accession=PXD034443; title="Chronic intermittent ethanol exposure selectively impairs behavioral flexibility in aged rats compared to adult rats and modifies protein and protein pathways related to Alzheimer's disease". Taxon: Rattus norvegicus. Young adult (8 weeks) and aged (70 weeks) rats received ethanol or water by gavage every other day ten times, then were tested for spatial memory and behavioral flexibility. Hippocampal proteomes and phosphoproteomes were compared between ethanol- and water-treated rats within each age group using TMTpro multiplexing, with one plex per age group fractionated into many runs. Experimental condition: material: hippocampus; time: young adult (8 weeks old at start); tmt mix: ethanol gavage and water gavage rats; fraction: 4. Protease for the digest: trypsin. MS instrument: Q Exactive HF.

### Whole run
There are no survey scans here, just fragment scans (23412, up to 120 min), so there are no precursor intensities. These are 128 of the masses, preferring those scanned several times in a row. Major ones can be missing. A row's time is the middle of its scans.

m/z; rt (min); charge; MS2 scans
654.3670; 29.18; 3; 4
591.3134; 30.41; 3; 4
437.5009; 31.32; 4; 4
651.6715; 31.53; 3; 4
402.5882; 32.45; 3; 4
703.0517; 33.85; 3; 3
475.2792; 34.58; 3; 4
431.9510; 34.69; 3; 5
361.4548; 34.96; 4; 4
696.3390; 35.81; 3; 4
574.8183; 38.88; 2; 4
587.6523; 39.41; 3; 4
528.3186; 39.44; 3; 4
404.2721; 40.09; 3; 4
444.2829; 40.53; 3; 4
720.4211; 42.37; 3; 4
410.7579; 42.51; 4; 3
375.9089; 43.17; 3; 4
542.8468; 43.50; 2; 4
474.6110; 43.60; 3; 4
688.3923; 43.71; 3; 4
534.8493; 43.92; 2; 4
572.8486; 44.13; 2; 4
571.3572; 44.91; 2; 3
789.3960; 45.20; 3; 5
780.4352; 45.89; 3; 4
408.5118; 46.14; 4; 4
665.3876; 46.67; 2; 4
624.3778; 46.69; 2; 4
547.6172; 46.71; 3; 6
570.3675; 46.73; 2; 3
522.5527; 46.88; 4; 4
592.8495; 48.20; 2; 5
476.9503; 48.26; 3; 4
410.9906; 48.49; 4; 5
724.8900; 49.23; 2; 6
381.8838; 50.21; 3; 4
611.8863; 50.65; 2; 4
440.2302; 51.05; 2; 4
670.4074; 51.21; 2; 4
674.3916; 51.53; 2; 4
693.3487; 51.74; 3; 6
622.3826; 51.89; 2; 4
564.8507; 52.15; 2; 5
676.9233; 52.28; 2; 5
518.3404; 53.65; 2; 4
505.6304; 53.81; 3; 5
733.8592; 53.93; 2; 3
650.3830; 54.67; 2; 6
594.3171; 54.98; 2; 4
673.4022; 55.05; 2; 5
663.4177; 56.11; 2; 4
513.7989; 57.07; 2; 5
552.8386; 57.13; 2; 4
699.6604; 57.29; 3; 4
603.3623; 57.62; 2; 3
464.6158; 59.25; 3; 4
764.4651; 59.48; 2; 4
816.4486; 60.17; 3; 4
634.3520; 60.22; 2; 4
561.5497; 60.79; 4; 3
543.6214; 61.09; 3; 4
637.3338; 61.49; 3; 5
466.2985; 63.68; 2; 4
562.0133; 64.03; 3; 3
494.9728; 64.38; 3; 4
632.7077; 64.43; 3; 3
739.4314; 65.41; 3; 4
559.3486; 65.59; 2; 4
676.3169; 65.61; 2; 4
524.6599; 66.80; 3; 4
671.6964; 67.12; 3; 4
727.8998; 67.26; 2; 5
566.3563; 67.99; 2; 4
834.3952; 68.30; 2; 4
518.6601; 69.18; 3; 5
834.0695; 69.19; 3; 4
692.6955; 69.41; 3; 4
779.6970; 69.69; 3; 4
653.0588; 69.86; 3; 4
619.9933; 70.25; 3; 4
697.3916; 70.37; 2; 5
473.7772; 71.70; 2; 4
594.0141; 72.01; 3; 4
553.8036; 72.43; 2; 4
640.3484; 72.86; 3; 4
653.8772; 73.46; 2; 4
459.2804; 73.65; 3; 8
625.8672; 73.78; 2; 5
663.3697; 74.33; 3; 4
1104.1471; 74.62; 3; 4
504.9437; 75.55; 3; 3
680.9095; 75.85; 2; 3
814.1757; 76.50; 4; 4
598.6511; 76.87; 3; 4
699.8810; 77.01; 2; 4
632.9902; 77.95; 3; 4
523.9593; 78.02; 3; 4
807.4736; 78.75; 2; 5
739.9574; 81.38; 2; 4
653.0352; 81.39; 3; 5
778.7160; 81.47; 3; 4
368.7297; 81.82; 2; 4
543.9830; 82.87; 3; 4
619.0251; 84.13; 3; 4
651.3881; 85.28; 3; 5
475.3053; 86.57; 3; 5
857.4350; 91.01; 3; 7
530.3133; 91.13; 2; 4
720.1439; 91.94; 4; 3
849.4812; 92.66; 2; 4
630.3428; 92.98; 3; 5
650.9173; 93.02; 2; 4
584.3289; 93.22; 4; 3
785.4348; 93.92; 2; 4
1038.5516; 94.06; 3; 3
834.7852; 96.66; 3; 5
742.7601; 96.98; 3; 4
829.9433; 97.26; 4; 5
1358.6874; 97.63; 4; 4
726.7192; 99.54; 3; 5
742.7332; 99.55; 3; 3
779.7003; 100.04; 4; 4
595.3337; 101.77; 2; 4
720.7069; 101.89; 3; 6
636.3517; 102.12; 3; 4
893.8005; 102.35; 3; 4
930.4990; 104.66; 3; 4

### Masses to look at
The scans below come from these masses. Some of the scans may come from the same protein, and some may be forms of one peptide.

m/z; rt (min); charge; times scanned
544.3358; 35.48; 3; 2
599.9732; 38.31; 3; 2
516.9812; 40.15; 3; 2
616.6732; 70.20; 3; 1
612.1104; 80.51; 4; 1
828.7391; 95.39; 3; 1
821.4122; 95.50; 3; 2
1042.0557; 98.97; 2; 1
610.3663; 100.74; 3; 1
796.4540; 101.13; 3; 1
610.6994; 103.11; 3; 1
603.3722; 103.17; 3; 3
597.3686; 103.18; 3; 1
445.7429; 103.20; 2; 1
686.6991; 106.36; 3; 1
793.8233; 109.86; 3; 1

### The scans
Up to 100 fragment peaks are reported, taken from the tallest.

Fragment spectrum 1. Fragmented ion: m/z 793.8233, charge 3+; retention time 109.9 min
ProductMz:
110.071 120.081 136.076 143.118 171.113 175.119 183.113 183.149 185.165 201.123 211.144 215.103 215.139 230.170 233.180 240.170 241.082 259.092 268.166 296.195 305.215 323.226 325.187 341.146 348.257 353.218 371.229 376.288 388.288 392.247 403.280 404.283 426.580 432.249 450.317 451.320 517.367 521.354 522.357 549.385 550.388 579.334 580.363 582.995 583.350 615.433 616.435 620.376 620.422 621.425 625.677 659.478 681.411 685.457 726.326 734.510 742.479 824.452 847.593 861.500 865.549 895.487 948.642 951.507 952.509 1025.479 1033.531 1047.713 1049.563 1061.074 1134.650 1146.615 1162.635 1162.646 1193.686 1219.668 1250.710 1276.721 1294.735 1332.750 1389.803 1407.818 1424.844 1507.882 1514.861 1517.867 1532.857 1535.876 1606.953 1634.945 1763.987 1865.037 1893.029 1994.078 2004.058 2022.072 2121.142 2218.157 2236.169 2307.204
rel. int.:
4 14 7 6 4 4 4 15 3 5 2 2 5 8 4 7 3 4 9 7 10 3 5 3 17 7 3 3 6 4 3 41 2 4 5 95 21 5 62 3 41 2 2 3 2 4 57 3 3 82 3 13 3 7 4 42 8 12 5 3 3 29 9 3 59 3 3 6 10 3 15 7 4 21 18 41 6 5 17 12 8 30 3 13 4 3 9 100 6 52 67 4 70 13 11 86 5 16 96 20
Best candidate: [+304.2071]-VLVC[+47.9847]GAGPIGIVTLLVAK[+304.2071]
Probability: 0.90
From: Sorbitol dehydrogenase (Sord, P27867)
Annotated peaks: {"268.166": "int. GPI", "305.215": "whole tag", "325.187": "int. GPIG", "371.229": "int. GIVT", "376.288": "a1", "404.283": "b1", "451.320": "y1", "517.367": "b2", "522.357": "y2", "616.435": "b3", "621.425": "y3", "734.510": "y4", "824.452": "b5", "847.593": "y5", "895.487": "b6", "948.642": "y6", "952.509": "b7", "1047.713": "y7", "1049.563": "b8", "1134.650": "a9", "1162.646": "b9", "1219.668": "b10", "1332.750": "b11", "1514.861": "b13-H2O", "1532.857": "b13"}

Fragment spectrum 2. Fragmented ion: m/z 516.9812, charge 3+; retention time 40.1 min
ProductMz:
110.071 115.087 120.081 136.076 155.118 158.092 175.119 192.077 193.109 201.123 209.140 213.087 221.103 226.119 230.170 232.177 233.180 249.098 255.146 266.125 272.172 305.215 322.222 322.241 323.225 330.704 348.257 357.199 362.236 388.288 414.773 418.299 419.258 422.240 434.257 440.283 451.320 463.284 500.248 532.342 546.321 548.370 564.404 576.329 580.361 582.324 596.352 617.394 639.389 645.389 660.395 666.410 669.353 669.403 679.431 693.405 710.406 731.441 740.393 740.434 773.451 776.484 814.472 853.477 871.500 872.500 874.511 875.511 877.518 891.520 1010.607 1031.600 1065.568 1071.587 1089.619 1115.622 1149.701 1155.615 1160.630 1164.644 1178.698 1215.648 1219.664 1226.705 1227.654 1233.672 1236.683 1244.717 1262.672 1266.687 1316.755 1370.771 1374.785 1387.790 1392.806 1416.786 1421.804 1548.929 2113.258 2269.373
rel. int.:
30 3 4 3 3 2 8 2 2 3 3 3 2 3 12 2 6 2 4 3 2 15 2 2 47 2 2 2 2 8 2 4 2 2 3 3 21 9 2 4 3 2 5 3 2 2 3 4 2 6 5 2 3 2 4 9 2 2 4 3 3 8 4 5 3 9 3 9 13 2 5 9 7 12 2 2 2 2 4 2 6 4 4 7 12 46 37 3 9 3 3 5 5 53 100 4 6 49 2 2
Best candidate: [+304.2071]-GRPAAVPGPAVPR
Probability: 0.90
From: Melanoma-associated antigen E1 (Magee1, A1A5P9)
Annotated peaks: {"158.092": "y1-NH3", "175.119": "y1", "255.146": "y2-NH3", "272.172": "y2", "305.215": "whole tag", "362.236": "b1", "596.352": "y6", "639.389": "b11 2+", "669.403": "b4-NH3", "693.405": "y7", "740.434": "b5-NH3", "1010.607": "b8", "1031.600": "y11", "1178.698": "b10", "1548.929": "p"}

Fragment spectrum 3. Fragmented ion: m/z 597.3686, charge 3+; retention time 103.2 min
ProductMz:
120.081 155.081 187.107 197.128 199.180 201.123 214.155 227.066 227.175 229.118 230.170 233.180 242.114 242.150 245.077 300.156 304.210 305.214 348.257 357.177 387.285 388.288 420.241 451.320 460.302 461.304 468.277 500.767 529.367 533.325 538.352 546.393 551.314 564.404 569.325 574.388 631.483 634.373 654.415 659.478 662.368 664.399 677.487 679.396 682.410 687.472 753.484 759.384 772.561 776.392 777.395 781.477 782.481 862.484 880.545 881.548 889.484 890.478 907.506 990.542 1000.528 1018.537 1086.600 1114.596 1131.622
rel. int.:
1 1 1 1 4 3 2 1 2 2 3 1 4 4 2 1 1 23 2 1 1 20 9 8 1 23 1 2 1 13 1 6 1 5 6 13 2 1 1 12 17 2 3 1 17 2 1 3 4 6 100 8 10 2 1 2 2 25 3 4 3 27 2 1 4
Best candidate: unknown

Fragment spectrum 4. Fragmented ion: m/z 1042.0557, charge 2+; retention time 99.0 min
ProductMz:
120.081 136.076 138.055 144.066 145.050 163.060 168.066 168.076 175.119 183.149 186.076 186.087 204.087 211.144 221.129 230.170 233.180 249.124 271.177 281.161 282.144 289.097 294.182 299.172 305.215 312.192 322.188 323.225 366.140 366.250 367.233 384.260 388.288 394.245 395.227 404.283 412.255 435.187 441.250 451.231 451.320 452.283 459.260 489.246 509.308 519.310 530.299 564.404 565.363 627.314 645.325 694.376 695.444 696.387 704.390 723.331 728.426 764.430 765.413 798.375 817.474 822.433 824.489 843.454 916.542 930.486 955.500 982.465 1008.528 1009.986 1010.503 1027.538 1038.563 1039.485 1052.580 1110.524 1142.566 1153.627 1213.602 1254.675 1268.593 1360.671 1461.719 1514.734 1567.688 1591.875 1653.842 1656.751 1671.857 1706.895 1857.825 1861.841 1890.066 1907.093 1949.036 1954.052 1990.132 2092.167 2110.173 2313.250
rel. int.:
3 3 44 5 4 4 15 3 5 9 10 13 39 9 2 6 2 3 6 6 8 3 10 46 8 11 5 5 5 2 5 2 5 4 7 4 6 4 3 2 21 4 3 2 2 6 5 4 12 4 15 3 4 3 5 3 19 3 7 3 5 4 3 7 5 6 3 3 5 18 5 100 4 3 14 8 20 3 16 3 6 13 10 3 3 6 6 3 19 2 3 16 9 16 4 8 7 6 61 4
Best candidate: QGLLPLTFADPSDYNK[+304.2071]
Probability: 0.99
From: Aconitate hydratase, mitochondrial (Aco2, Q9ER34)
Annotated peaks: {"120.081": "imm. F", "136.076": "imm. Y", "168.076": "b2-H2O", "183.149": "int. LP-CO", "186.087": "b2", "211.144": "int. LP", "221.129": "int. TF-CO", "249.124": "int. TF", "271.177": "a3", "281.161": "b3-H2O", "282.144": "b3-NH3", "294.182": "int. PLT-H2O", "299.172": "b3", "305.215": "whole tag", "312.192": "int. PLT", "384.260": "a4", "394.245": "b4-H2O", "395.227": "b4-NH3", "412.255": "b4", "435.187": "int. TFAD", "451.320": "y1", "459.260": "int. PLTF", "509.308": "b5", "530.299": "int. PLTFA", "565.363": "y2", "645.325": "int. PLTFAD", "728.426": "y3", "843.454": "y4", "930.486": "y5", "1010.503": "y6-NH3", "1027.538": "y6", "1038.563": "b10-H2O", "1142.566": "y7", "1153.627": "b11", "1213.602": "y8", "1360.671": "y9", "1461.719": "y10", "1653.842": "y12-H2O", "1671.857": "y12"}

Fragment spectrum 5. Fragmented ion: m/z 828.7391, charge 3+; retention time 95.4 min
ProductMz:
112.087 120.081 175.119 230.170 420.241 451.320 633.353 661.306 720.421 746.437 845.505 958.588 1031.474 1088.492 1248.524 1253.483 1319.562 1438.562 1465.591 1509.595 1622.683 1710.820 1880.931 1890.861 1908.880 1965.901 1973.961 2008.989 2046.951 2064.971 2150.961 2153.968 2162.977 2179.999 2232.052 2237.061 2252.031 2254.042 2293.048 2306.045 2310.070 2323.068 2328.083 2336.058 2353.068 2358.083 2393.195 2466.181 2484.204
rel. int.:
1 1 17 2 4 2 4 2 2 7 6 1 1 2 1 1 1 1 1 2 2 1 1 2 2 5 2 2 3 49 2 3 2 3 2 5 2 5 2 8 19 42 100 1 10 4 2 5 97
Best candidate: no peptide assigned

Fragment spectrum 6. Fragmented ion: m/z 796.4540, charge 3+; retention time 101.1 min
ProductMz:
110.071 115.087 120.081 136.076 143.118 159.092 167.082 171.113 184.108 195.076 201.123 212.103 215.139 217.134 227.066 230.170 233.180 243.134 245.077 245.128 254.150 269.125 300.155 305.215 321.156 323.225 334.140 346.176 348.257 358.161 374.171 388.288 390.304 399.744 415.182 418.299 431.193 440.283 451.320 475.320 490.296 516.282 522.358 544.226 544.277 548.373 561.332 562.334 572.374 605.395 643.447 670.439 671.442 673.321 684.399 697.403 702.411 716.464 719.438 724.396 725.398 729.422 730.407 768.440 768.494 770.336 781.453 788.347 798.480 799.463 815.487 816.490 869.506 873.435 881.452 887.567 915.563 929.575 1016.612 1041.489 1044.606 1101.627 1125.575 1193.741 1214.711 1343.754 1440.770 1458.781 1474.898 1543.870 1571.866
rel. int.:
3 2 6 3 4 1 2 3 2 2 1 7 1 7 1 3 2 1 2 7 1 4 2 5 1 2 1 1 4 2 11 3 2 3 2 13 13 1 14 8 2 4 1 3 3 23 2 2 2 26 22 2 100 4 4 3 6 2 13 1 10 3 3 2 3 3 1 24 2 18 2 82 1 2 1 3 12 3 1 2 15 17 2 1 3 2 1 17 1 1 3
Best candidate: [+304.2071]-LGPVPFEGLEDIPNGPK[+304.2071]
Probability: 0.99
From: Melanoma-associated antigen E1 (Magee1, A1A5P9)
Annotated peaks: {"120.081": "imm. F", "143.118": "int. GL-CO", "171.113": "int. GL", "184.108": "int. PN-CO", "212.103": "int. PN", "215.139": "int. LE-CO", "217.134": "int. PF-CO", "227.066": "int. ED-H2O", "243.134": "int. LE", "245.077": "int. ED", "245.128": "int. PF", "254.150": "int. GPV", "269.125": "int. PNG", "300.155": "int. EGL", "305.215": "whole tag", "334.140": "int. FEG", "358.161": "int. LED", "374.171": "int. PFE", "390.304": "a1", "415.182": "int. GLED", "418.299": "b1", "431.193": "int. PFEG", "451.320": "y1", "475.320": "b2", "544.277": "int. PFEGL", "548.373": "y2", "572.374": "b3", "605.395": "y3", "643.447": "a4", "671.442": "b4", "673.321": "int. PFEGLE", "702.411": "y4-NH3", "719.438": "y4", "768.494": "b5", "799.463": "y5-NH3", "816.490": "y5", "887.567": "a6", "915.563": "b6", "929.575": "y6", "1016.612": "a7", "1044.606": "b7", "1101.627": "b8", "1214.711": "b9", "1343.754": "b10", "1440.770": "b11-H2O", "1458.781": "b11", "1543.870": "a12", "1571.866": "b12"}

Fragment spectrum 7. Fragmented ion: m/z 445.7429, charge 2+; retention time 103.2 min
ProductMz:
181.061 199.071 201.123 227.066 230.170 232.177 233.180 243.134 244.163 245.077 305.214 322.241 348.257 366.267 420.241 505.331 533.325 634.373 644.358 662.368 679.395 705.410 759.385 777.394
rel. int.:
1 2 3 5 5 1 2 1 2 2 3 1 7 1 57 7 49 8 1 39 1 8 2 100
Best candidate: unidentified

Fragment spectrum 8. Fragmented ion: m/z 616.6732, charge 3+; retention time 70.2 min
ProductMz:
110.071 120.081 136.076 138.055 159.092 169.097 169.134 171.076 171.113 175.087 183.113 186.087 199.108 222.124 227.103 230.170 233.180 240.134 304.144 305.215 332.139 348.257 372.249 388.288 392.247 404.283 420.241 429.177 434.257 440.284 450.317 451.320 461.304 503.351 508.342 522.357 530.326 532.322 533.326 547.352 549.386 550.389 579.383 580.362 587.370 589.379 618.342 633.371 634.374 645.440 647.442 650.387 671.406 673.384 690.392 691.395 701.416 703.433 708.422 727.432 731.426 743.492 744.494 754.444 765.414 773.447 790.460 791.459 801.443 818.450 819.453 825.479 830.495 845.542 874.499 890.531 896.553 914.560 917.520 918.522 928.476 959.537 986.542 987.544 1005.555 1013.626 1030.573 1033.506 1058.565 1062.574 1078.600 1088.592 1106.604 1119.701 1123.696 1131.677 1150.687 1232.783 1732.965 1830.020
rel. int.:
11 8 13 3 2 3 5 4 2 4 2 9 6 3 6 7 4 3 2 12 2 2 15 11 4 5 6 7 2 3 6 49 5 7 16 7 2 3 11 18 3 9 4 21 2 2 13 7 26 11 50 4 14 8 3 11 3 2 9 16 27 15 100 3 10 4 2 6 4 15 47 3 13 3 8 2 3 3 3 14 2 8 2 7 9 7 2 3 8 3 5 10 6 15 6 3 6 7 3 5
Best candidate: [+304.2071]-SPELVEAM[+15.9949]YGK[+304.2071]
Probability: 0.99
From: Ataxin-10 (Atxn10, Q9ER24)
Annotated peaks: {"136.076": "imm. Y", "305.215": "whole tag", "392.247": "b1", "451.320": "y1", "461.304": "a2", "508.342": "y2", "618.342": "b3", "671.406": "y3", "703.433": "a4", "731.426": "b4", "754.444": "y4-CH4SO", "825.479": "y5-CH4SO", "830.495": "b5", "959.537": "b6", "1030.573": "b7"}
Apparently also in the isolation window: [+304.2071]-DLTGQVSTPPVK[+304.2071] (3+), giving b2 533.326, y2 550.389, b3 634.374, y3 647.442, b4 691.395, y4 744.494, b5 819.453, y5 845.542, b6 918.522, b7 1005.555, b8 1106.604

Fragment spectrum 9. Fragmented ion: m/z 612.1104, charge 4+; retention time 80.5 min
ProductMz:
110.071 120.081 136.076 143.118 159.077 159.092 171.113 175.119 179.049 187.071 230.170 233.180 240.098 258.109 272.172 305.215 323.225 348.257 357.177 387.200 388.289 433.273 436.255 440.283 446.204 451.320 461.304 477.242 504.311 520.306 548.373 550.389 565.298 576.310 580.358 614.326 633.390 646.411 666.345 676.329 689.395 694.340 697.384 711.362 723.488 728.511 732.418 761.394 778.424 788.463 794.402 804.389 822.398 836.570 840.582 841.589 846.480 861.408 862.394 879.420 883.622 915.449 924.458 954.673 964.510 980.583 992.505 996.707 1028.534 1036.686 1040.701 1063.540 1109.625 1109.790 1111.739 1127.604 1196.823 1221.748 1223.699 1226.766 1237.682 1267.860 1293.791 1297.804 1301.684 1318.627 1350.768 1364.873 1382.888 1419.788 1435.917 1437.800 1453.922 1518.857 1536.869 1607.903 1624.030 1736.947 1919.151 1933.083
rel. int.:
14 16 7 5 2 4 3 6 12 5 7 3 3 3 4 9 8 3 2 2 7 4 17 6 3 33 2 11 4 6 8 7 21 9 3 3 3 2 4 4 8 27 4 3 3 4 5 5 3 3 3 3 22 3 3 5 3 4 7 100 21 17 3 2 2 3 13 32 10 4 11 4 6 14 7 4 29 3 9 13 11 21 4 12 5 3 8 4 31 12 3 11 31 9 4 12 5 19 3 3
Best candidate: [+304.2071]-MEEQGLADASLLK[+304.2071]K[+304.2071]
Probability: 0.99
From: Ataxin-10 (Atxn10, Q9ER24)
Annotated peaks: {"143.118": "int. GL-CO", "159.077": "int. AS", "171.113": "int. GL", "187.071": "int. AD", "240.098": "int. EQ-H2O", "258.109": "int. EQ", "305.215": "whole tag", "357.177": "int. GLAD", "436.255": "b1", "451.320": "y1", "565.298": "b2", "666.345": "a3", "676.329": "b3-H2O", "694.340": "b3", "794.402": "a4", "804.389": "b4-H2O", "822.398": "b4", "861.408": "b5-H2O", "862.394": "b5-NH3", "879.420": "b5", "883.622": "y2", "964.510": "a6", "992.505": "b6", "996.707": "y3", "1063.540": "b7", "1109.790": "y4", "1196.823": "y5", "1267.860": "y6", "1318.627": "b10-H2O", "1364.873": "y7-H2O", "1382.888": "y7", "1435.917": "y8-H2O", "1453.922": "y8", "1624.030": "y10"}

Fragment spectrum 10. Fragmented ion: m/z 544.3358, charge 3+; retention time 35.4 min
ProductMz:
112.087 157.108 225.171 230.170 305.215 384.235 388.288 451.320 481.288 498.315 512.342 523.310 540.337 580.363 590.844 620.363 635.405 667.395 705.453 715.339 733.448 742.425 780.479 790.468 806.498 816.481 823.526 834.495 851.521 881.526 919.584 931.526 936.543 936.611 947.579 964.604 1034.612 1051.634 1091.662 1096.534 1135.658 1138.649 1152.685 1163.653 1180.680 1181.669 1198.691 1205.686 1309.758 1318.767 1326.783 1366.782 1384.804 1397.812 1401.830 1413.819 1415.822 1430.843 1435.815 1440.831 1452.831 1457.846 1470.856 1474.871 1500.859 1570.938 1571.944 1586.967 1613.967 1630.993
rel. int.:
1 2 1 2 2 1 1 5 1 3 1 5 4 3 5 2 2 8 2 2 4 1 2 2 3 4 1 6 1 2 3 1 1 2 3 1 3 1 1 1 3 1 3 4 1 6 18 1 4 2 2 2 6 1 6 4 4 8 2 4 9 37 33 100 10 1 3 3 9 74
Best candidate: RLNRPLTLSEK[+304.2071]
Probability: 0.99
From: Aconitate hydratase, mitochondrial (Aco2, Q9ER34)
Annotated peaks: {"112.087": "imm. R-NH3", "305.215": "whole tag", "384.235": "b3", "451.320": "y1", "481.288": "int. LNRP", "512.342": "a4", "523.310": "b4-NH3", "540.337": "b4", "580.363": "y2", "590.844": "b10 2+", "620.363": "b5-NH3", "667.395": "y3", "733.448": "b6-NH3", "780.479": "y4", "823.526": "a7", "834.495": "b7-NH3", "851.521": "b7", "881.526": "y5", "936.611": "a8", "947.579": "b8-NH3", "964.604": "b8", "1034.612": "b9-NH3", "1051.634": "b9", "1091.662": "y7", "1152.685": "a10", "1163.653": "b10-NH3", "1180.680": "b10", "1630.993": "p"}

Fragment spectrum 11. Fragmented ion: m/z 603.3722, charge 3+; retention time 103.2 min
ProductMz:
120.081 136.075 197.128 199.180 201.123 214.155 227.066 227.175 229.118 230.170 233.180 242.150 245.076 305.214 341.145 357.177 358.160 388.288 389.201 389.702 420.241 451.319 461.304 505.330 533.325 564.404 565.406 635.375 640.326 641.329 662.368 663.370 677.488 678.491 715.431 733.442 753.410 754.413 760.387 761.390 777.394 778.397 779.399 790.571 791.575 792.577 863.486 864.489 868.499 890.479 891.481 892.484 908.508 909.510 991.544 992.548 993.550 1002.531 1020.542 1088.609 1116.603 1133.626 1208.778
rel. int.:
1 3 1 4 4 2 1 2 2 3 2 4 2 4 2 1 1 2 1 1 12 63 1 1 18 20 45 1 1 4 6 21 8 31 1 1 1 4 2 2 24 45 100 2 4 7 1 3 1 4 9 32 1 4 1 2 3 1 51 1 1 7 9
Best candidate: [+304.2071]-DLEDLQILIK[+304.2071]
Probability: 0.99
From: Aconitate hydratase, mitochondrial (Aco2, Q9ER34)
Annotated peaks: {"305.214": "whole tag", "357.177": "int. DLQ", "358.160": "int. LED", "420.241": "b1", "451.319": "y1", "505.330": "a2", "533.325": "b2", "564.404": "y2", "662.368": "b3", "677.488": "y3", "777.394": "b4", "790.571": "y4", "890.479": "b5"}

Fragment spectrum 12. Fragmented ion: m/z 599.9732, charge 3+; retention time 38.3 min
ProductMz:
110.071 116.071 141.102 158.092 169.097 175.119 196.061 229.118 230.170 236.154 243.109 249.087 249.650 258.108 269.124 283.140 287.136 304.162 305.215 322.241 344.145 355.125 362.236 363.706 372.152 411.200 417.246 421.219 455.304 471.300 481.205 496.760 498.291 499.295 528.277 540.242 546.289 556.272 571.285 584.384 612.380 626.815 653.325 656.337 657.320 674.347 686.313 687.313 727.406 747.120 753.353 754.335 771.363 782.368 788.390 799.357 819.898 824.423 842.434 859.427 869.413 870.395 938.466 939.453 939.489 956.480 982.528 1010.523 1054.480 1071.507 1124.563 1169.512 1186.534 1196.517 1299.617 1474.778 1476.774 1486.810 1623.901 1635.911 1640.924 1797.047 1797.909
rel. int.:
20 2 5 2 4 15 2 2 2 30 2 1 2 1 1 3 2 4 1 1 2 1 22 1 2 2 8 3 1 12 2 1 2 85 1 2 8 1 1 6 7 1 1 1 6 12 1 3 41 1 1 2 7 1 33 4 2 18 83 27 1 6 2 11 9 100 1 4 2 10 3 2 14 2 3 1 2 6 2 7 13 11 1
Best candidate: [+304.2071]-GHLDDPANQEIER
Probability: 0.99
From: Aconitate hydratase, mitochondrial (Aco2, Q9ER34)
Annotated peaks: {"110.071": "imm. H", "141.102": "int. PA-CO", "158.092": "y1-NH3", "169.097": "int. PA", "175.119": "y1", "229.118": "int. LD", "243.109": "int. NQ", "258.108": "int. QE", "283.140": "int. PAN", "287.136": "y2-NH3", "304.162": "y2", "305.215": "whole tag", "344.145": "int. LDD", "362.236": "b1", "372.152": "int. NQE", "411.200": "int. PANQ", "417.246": "y3", "471.300": "a2", "481.205": "int. HLDD", "496.760": "b7-H2O 2+", "499.295": "b2", "528.277": "y4-H2O", "540.242": "int. PANQE", "546.289": "y4", "584.384": "a3", "612.380": "b3", "626.815": "b9 2+", "653.325": "int. PANQEI", "656.337": "y5-H2O", "657.320": "y5-NH3", "674.347": "y5", "727.406": "b4", "771.363": "y6-NH3", "788.390": "y6", "824.423": "b5-H2O", "842.434": "b5", "859.427": "y7", "938.466": "y8-H2O", "939.453": "y8-NH3", "939.489": "b6", "956.480": "y8", "982.528": "a7", "1010.523": "b7", "1054.480": "y9-NH3", "1071.507": "y9", "1124.563": "b8", "1169.512": "y10-NH3", "1186.534": "y10", "1299.617": "y11", "1797.909": "p"}

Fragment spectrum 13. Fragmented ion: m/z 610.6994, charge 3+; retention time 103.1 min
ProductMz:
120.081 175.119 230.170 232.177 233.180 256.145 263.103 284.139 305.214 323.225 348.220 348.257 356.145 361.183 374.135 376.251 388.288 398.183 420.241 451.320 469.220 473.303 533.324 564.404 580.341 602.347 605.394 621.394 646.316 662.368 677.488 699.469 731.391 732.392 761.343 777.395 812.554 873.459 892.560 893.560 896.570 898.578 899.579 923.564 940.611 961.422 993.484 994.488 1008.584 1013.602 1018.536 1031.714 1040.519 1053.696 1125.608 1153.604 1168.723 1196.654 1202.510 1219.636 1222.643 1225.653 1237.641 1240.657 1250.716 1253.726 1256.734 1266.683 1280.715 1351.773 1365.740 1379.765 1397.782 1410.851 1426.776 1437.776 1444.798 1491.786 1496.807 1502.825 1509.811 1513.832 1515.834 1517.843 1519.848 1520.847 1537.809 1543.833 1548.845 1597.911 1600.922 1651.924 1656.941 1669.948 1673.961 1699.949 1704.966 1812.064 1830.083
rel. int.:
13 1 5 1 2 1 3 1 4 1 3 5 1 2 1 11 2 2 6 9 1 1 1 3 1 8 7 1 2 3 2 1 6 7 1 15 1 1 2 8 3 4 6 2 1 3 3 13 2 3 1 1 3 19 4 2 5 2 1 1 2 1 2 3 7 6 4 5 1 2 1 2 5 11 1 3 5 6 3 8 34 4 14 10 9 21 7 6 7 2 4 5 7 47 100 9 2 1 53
Best candidate: no peptide assigned

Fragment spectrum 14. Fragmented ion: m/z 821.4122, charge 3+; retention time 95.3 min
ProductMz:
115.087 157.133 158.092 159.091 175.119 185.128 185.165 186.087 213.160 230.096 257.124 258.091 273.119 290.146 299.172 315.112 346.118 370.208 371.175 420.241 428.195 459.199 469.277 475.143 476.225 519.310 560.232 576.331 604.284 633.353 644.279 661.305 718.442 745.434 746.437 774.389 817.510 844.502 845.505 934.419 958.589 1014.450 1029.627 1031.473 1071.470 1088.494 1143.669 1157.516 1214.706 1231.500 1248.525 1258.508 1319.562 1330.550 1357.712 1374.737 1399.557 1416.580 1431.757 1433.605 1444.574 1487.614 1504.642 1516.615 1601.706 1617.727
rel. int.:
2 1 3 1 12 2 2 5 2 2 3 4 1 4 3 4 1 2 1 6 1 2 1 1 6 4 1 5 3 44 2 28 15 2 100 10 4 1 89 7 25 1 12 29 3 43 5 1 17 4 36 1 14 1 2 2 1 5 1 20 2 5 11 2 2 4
Best candidate: [+304.2071]-DVGGIVLANAC[+57.0215]GPC[+57.0215]IGQWDR
Probability: 0.99
From: Aconitate hydratase, mitochondrial (Aco2, Q9ER34)
Annotated peaks: {"157.133": "int. LA-CO", "158.092": "y1-NH3", "159.091": "imm. W", "175.119": "y1", "185.128": "int. LA", "185.165": "int. IV-CO", "186.087": "int. AN", "213.160": "int. IV", "230.096": "int. PC[+57.0215]-CO", "257.124": "int. ANA", "258.091": "int. PC[+57.0215]", "273.119": "y2-NH3", "290.146": "y2", "299.172": "int. LAN", "315.112": "int. C[+57.0215]GP", "346.118": "int. NAC[+57.0215]", "370.208": "int. LANA", "371.175": "int. PC[+57.0215]I", "420.241": "b1", "428.195": "int. GPC[+57.0215]I", "459.199": "y3-NH3", "475.143": "int. C[+57.0215]GPC[+57.0215]", "476.225": "y3", "519.310": "b2", "576.331": "b3", "604.284": "y4", "633.353": "b4", "644.279": "y5-NH3", "661.305": "y5", "718.442": "a5", "746.437": "b5", "774.389": "y6", "817.510": "a6", "845.505": "b6", "934.419": "y7", "958.589": "b7", "1014.450": "y8-NH3", "1029.627": "b8", "1031.473": "y8", "1071.470": "y9-NH3", "1088.494": "y9", "1143.669": "b9", "1214.706": "b10", "1231.500": "y10-NH3", "1248.525": "y10", "1319.562": "y11", "1357.712": "b11-NH3", "1374.737": "b11", "1416.580": "y12-NH3", "1431.757": "b12", "1433.605": "y12", "1487.614": "y13-NH3", "1504.642": "y13", "1617.727": "y14"}

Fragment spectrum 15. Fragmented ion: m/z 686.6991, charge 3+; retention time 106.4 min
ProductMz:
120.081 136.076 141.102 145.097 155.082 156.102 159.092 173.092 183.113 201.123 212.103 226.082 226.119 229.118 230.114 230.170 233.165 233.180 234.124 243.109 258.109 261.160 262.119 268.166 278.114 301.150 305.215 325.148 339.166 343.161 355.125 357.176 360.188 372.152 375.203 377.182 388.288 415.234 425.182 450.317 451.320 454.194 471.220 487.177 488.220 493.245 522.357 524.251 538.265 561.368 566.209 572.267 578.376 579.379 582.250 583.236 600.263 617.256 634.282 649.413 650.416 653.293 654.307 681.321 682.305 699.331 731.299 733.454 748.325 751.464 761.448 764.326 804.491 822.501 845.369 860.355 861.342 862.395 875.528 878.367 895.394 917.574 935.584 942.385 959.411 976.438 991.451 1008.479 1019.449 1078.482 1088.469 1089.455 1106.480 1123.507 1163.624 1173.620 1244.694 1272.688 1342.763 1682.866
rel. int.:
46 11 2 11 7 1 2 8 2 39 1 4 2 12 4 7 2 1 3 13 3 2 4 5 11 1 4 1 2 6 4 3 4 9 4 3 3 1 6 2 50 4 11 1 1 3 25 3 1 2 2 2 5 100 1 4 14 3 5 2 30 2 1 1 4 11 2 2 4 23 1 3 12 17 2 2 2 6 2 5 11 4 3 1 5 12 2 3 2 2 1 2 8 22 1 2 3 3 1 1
Best candidate: DINQEVYNFLATAGAK[+304.2071]
Probability: 0.99
From: Aconitate hydratase, mitochondrial (Aco2, Q9ER34)
Annotated peaks: {"120.081": "imm. F", "136.076": "imm. Y", "145.097": "int. AT-CO", "155.082": "int. AT-H2O", "173.092": "int. AT", "201.123": "a2", "212.103": "int. TAG-H2O", "229.118": "b2", "230.114": "int. TAG", "233.165": "int. FL-CO", "234.124": "int. NF-CO", "243.109": "int. NQ", "258.109": "int. QE", "261.160": "int. FL", "262.119": "int. NF", "278.114": "int. YN", "301.150": "int. ATAG", "305.215": "whole tag", "325.148": "b3-H2O", "339.166": "int. QEV-H2O", "343.161": "b3", "357.176": "int. QEV", "372.152": "int. NQE", "375.203": "int. NFL", "377.182": "int. VYN", "425.182": "int. YNF", "451.320": "y1", "454.194": "b4-NH3", "471.220": "b4", "522.357": "y2", "524.251": "int. VYNF", "538.265": "int. YNFL", "561.368": "y3-H2O", "572.267": "a5", "579.379": "y3", "582.250": "b5-H2O", "583.236": "b5-NH3", "600.263": "b5", "650.416": "y4", "681.321": "b6-H2O", "682.305": "b6-NH3", "699.331": "b6", "733.454": "y5-H2O", "751.464": "y5", "804.491": "y6-H2O", "822.501": "y6", "845.369": "b7-NH3", "862.395": "b7", "917.574": "y7-H2O", "935.584": "y7", "959.411": "b8-NH3", "976.438": "b8", "1106.480": "b9-NH3", "1123.507": "b9"}

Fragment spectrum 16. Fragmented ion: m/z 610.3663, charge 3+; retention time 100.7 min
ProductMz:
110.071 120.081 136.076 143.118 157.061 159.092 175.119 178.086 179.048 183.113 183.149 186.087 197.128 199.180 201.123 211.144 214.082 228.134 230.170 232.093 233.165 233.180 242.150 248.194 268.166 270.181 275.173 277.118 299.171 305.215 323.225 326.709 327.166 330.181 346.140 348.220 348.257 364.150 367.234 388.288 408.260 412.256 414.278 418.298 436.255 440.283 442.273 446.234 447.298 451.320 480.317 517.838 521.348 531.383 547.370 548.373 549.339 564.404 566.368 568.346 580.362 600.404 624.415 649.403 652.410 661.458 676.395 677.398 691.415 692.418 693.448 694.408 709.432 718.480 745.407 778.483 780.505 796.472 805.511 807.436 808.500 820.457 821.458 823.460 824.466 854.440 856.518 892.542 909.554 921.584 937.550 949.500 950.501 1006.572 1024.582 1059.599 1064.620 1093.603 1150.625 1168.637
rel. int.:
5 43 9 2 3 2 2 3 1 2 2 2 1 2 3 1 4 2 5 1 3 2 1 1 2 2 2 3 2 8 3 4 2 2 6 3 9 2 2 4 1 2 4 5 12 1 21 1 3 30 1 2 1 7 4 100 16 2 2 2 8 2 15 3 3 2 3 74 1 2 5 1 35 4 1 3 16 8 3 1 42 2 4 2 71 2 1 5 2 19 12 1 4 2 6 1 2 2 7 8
Best candidate: [+304.2071]-MLQFISSGLPK[+304.2071]
Probability: 0.99
From: Aconitate hydratase, mitochondrial (Aco2, Q9ER34)
Annotated peaks: {"120.081": "imm. F", "183.113": "int. IS-H2O", "183.149": "int. LP-CO", "201.123": "int. IS", "211.144": "int. LP", "214.082": "int. SSG-H2O", "232.093": "int. SSG", "242.150": "int. LQ", "268.166": "int. GLP", "305.215": "whole tag", "408.260": "a1", "436.255": "b1", "451.320": "y1", "521.348": "a2", "548.373": "y2", "549.339": "b2", "649.403": "a3", "661.458": "y3", "677.398": "b3", "718.480": "y4", "796.472": "a4", "805.511": "y5", "807.436": "b4-NH3", "824.466": "b4", "892.542": "y6", "909.554": "a5", "937.550": "b5", "1006.572": "b6-H2O", "1024.582": "b6", "1093.603": "b7-H2O", "1150.625": "b8-H2O", "1168.637": "b8"}

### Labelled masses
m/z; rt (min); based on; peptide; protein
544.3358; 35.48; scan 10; RLNRPLTLSEK[+304.2071]; Aco2
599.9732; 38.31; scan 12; [+304.2071]-GHLDDPANQEIER; Aco2
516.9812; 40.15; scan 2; [+304.2071]-GRPAAVPGPAVPR; Magee1
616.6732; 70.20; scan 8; [+304.2071]-SPELVEAM[+15.9949]YGK[+304.2071]; Atxn10
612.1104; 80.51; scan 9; [+304.2071]-MEEQGLADASLLK[+304.2071]K[+304.2071]; Atxn10
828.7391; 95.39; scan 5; not assigned; -
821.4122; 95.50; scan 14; [+304.2071]-DVGGIVLANAC[+57.0215]GPC[+57.0215]IGQWDR; Aco2
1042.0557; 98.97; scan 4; QGLLPLTFADPSDYNK[+304.2071]; Aco2
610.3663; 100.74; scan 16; [+304.2071]-MLQFISSGLPK[+304.2071]; Aco2
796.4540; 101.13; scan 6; [+304.2071]-LGPVPFEGLEDIPNGPK[+304.2071]; Magee1
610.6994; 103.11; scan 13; not assigned; -
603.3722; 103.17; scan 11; [+304.2071]-DLEDLQILIK[+304.2071]; Aco2
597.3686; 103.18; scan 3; not assigned; -
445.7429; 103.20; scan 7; not assigned; -
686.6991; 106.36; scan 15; DINQEVYNFLATAGAK[+304.2071]; Aco2
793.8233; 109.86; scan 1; [+304.2071]-VLVC[+47.9847]GAGPIGIVTLLVAK[+304.2071]; Sord

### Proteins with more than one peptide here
- Scans 2 and 6: 2 peptides of Melanoma-associated antigen E1 (Magee1, A1A5P9). These scans cover residues 25-37 and 540-556 of its 933 residues.
- Scans 4, 10, 11, 12, 14, 15 and 16: 7 peptides of Aconitate hydratase, mitochondrial (Aco2, Q9ER34). These scans cover residues 58-68, 72-84, 107-117, 145-160, 438-457, 578-587 and 702-717 of its 780 residues.
- Scans 8 and 9: 2 peptides of Ataxin-10 (Atxn10, Q9ER24). These scans cover residues 227-237 and 439-452 of its 475 residues.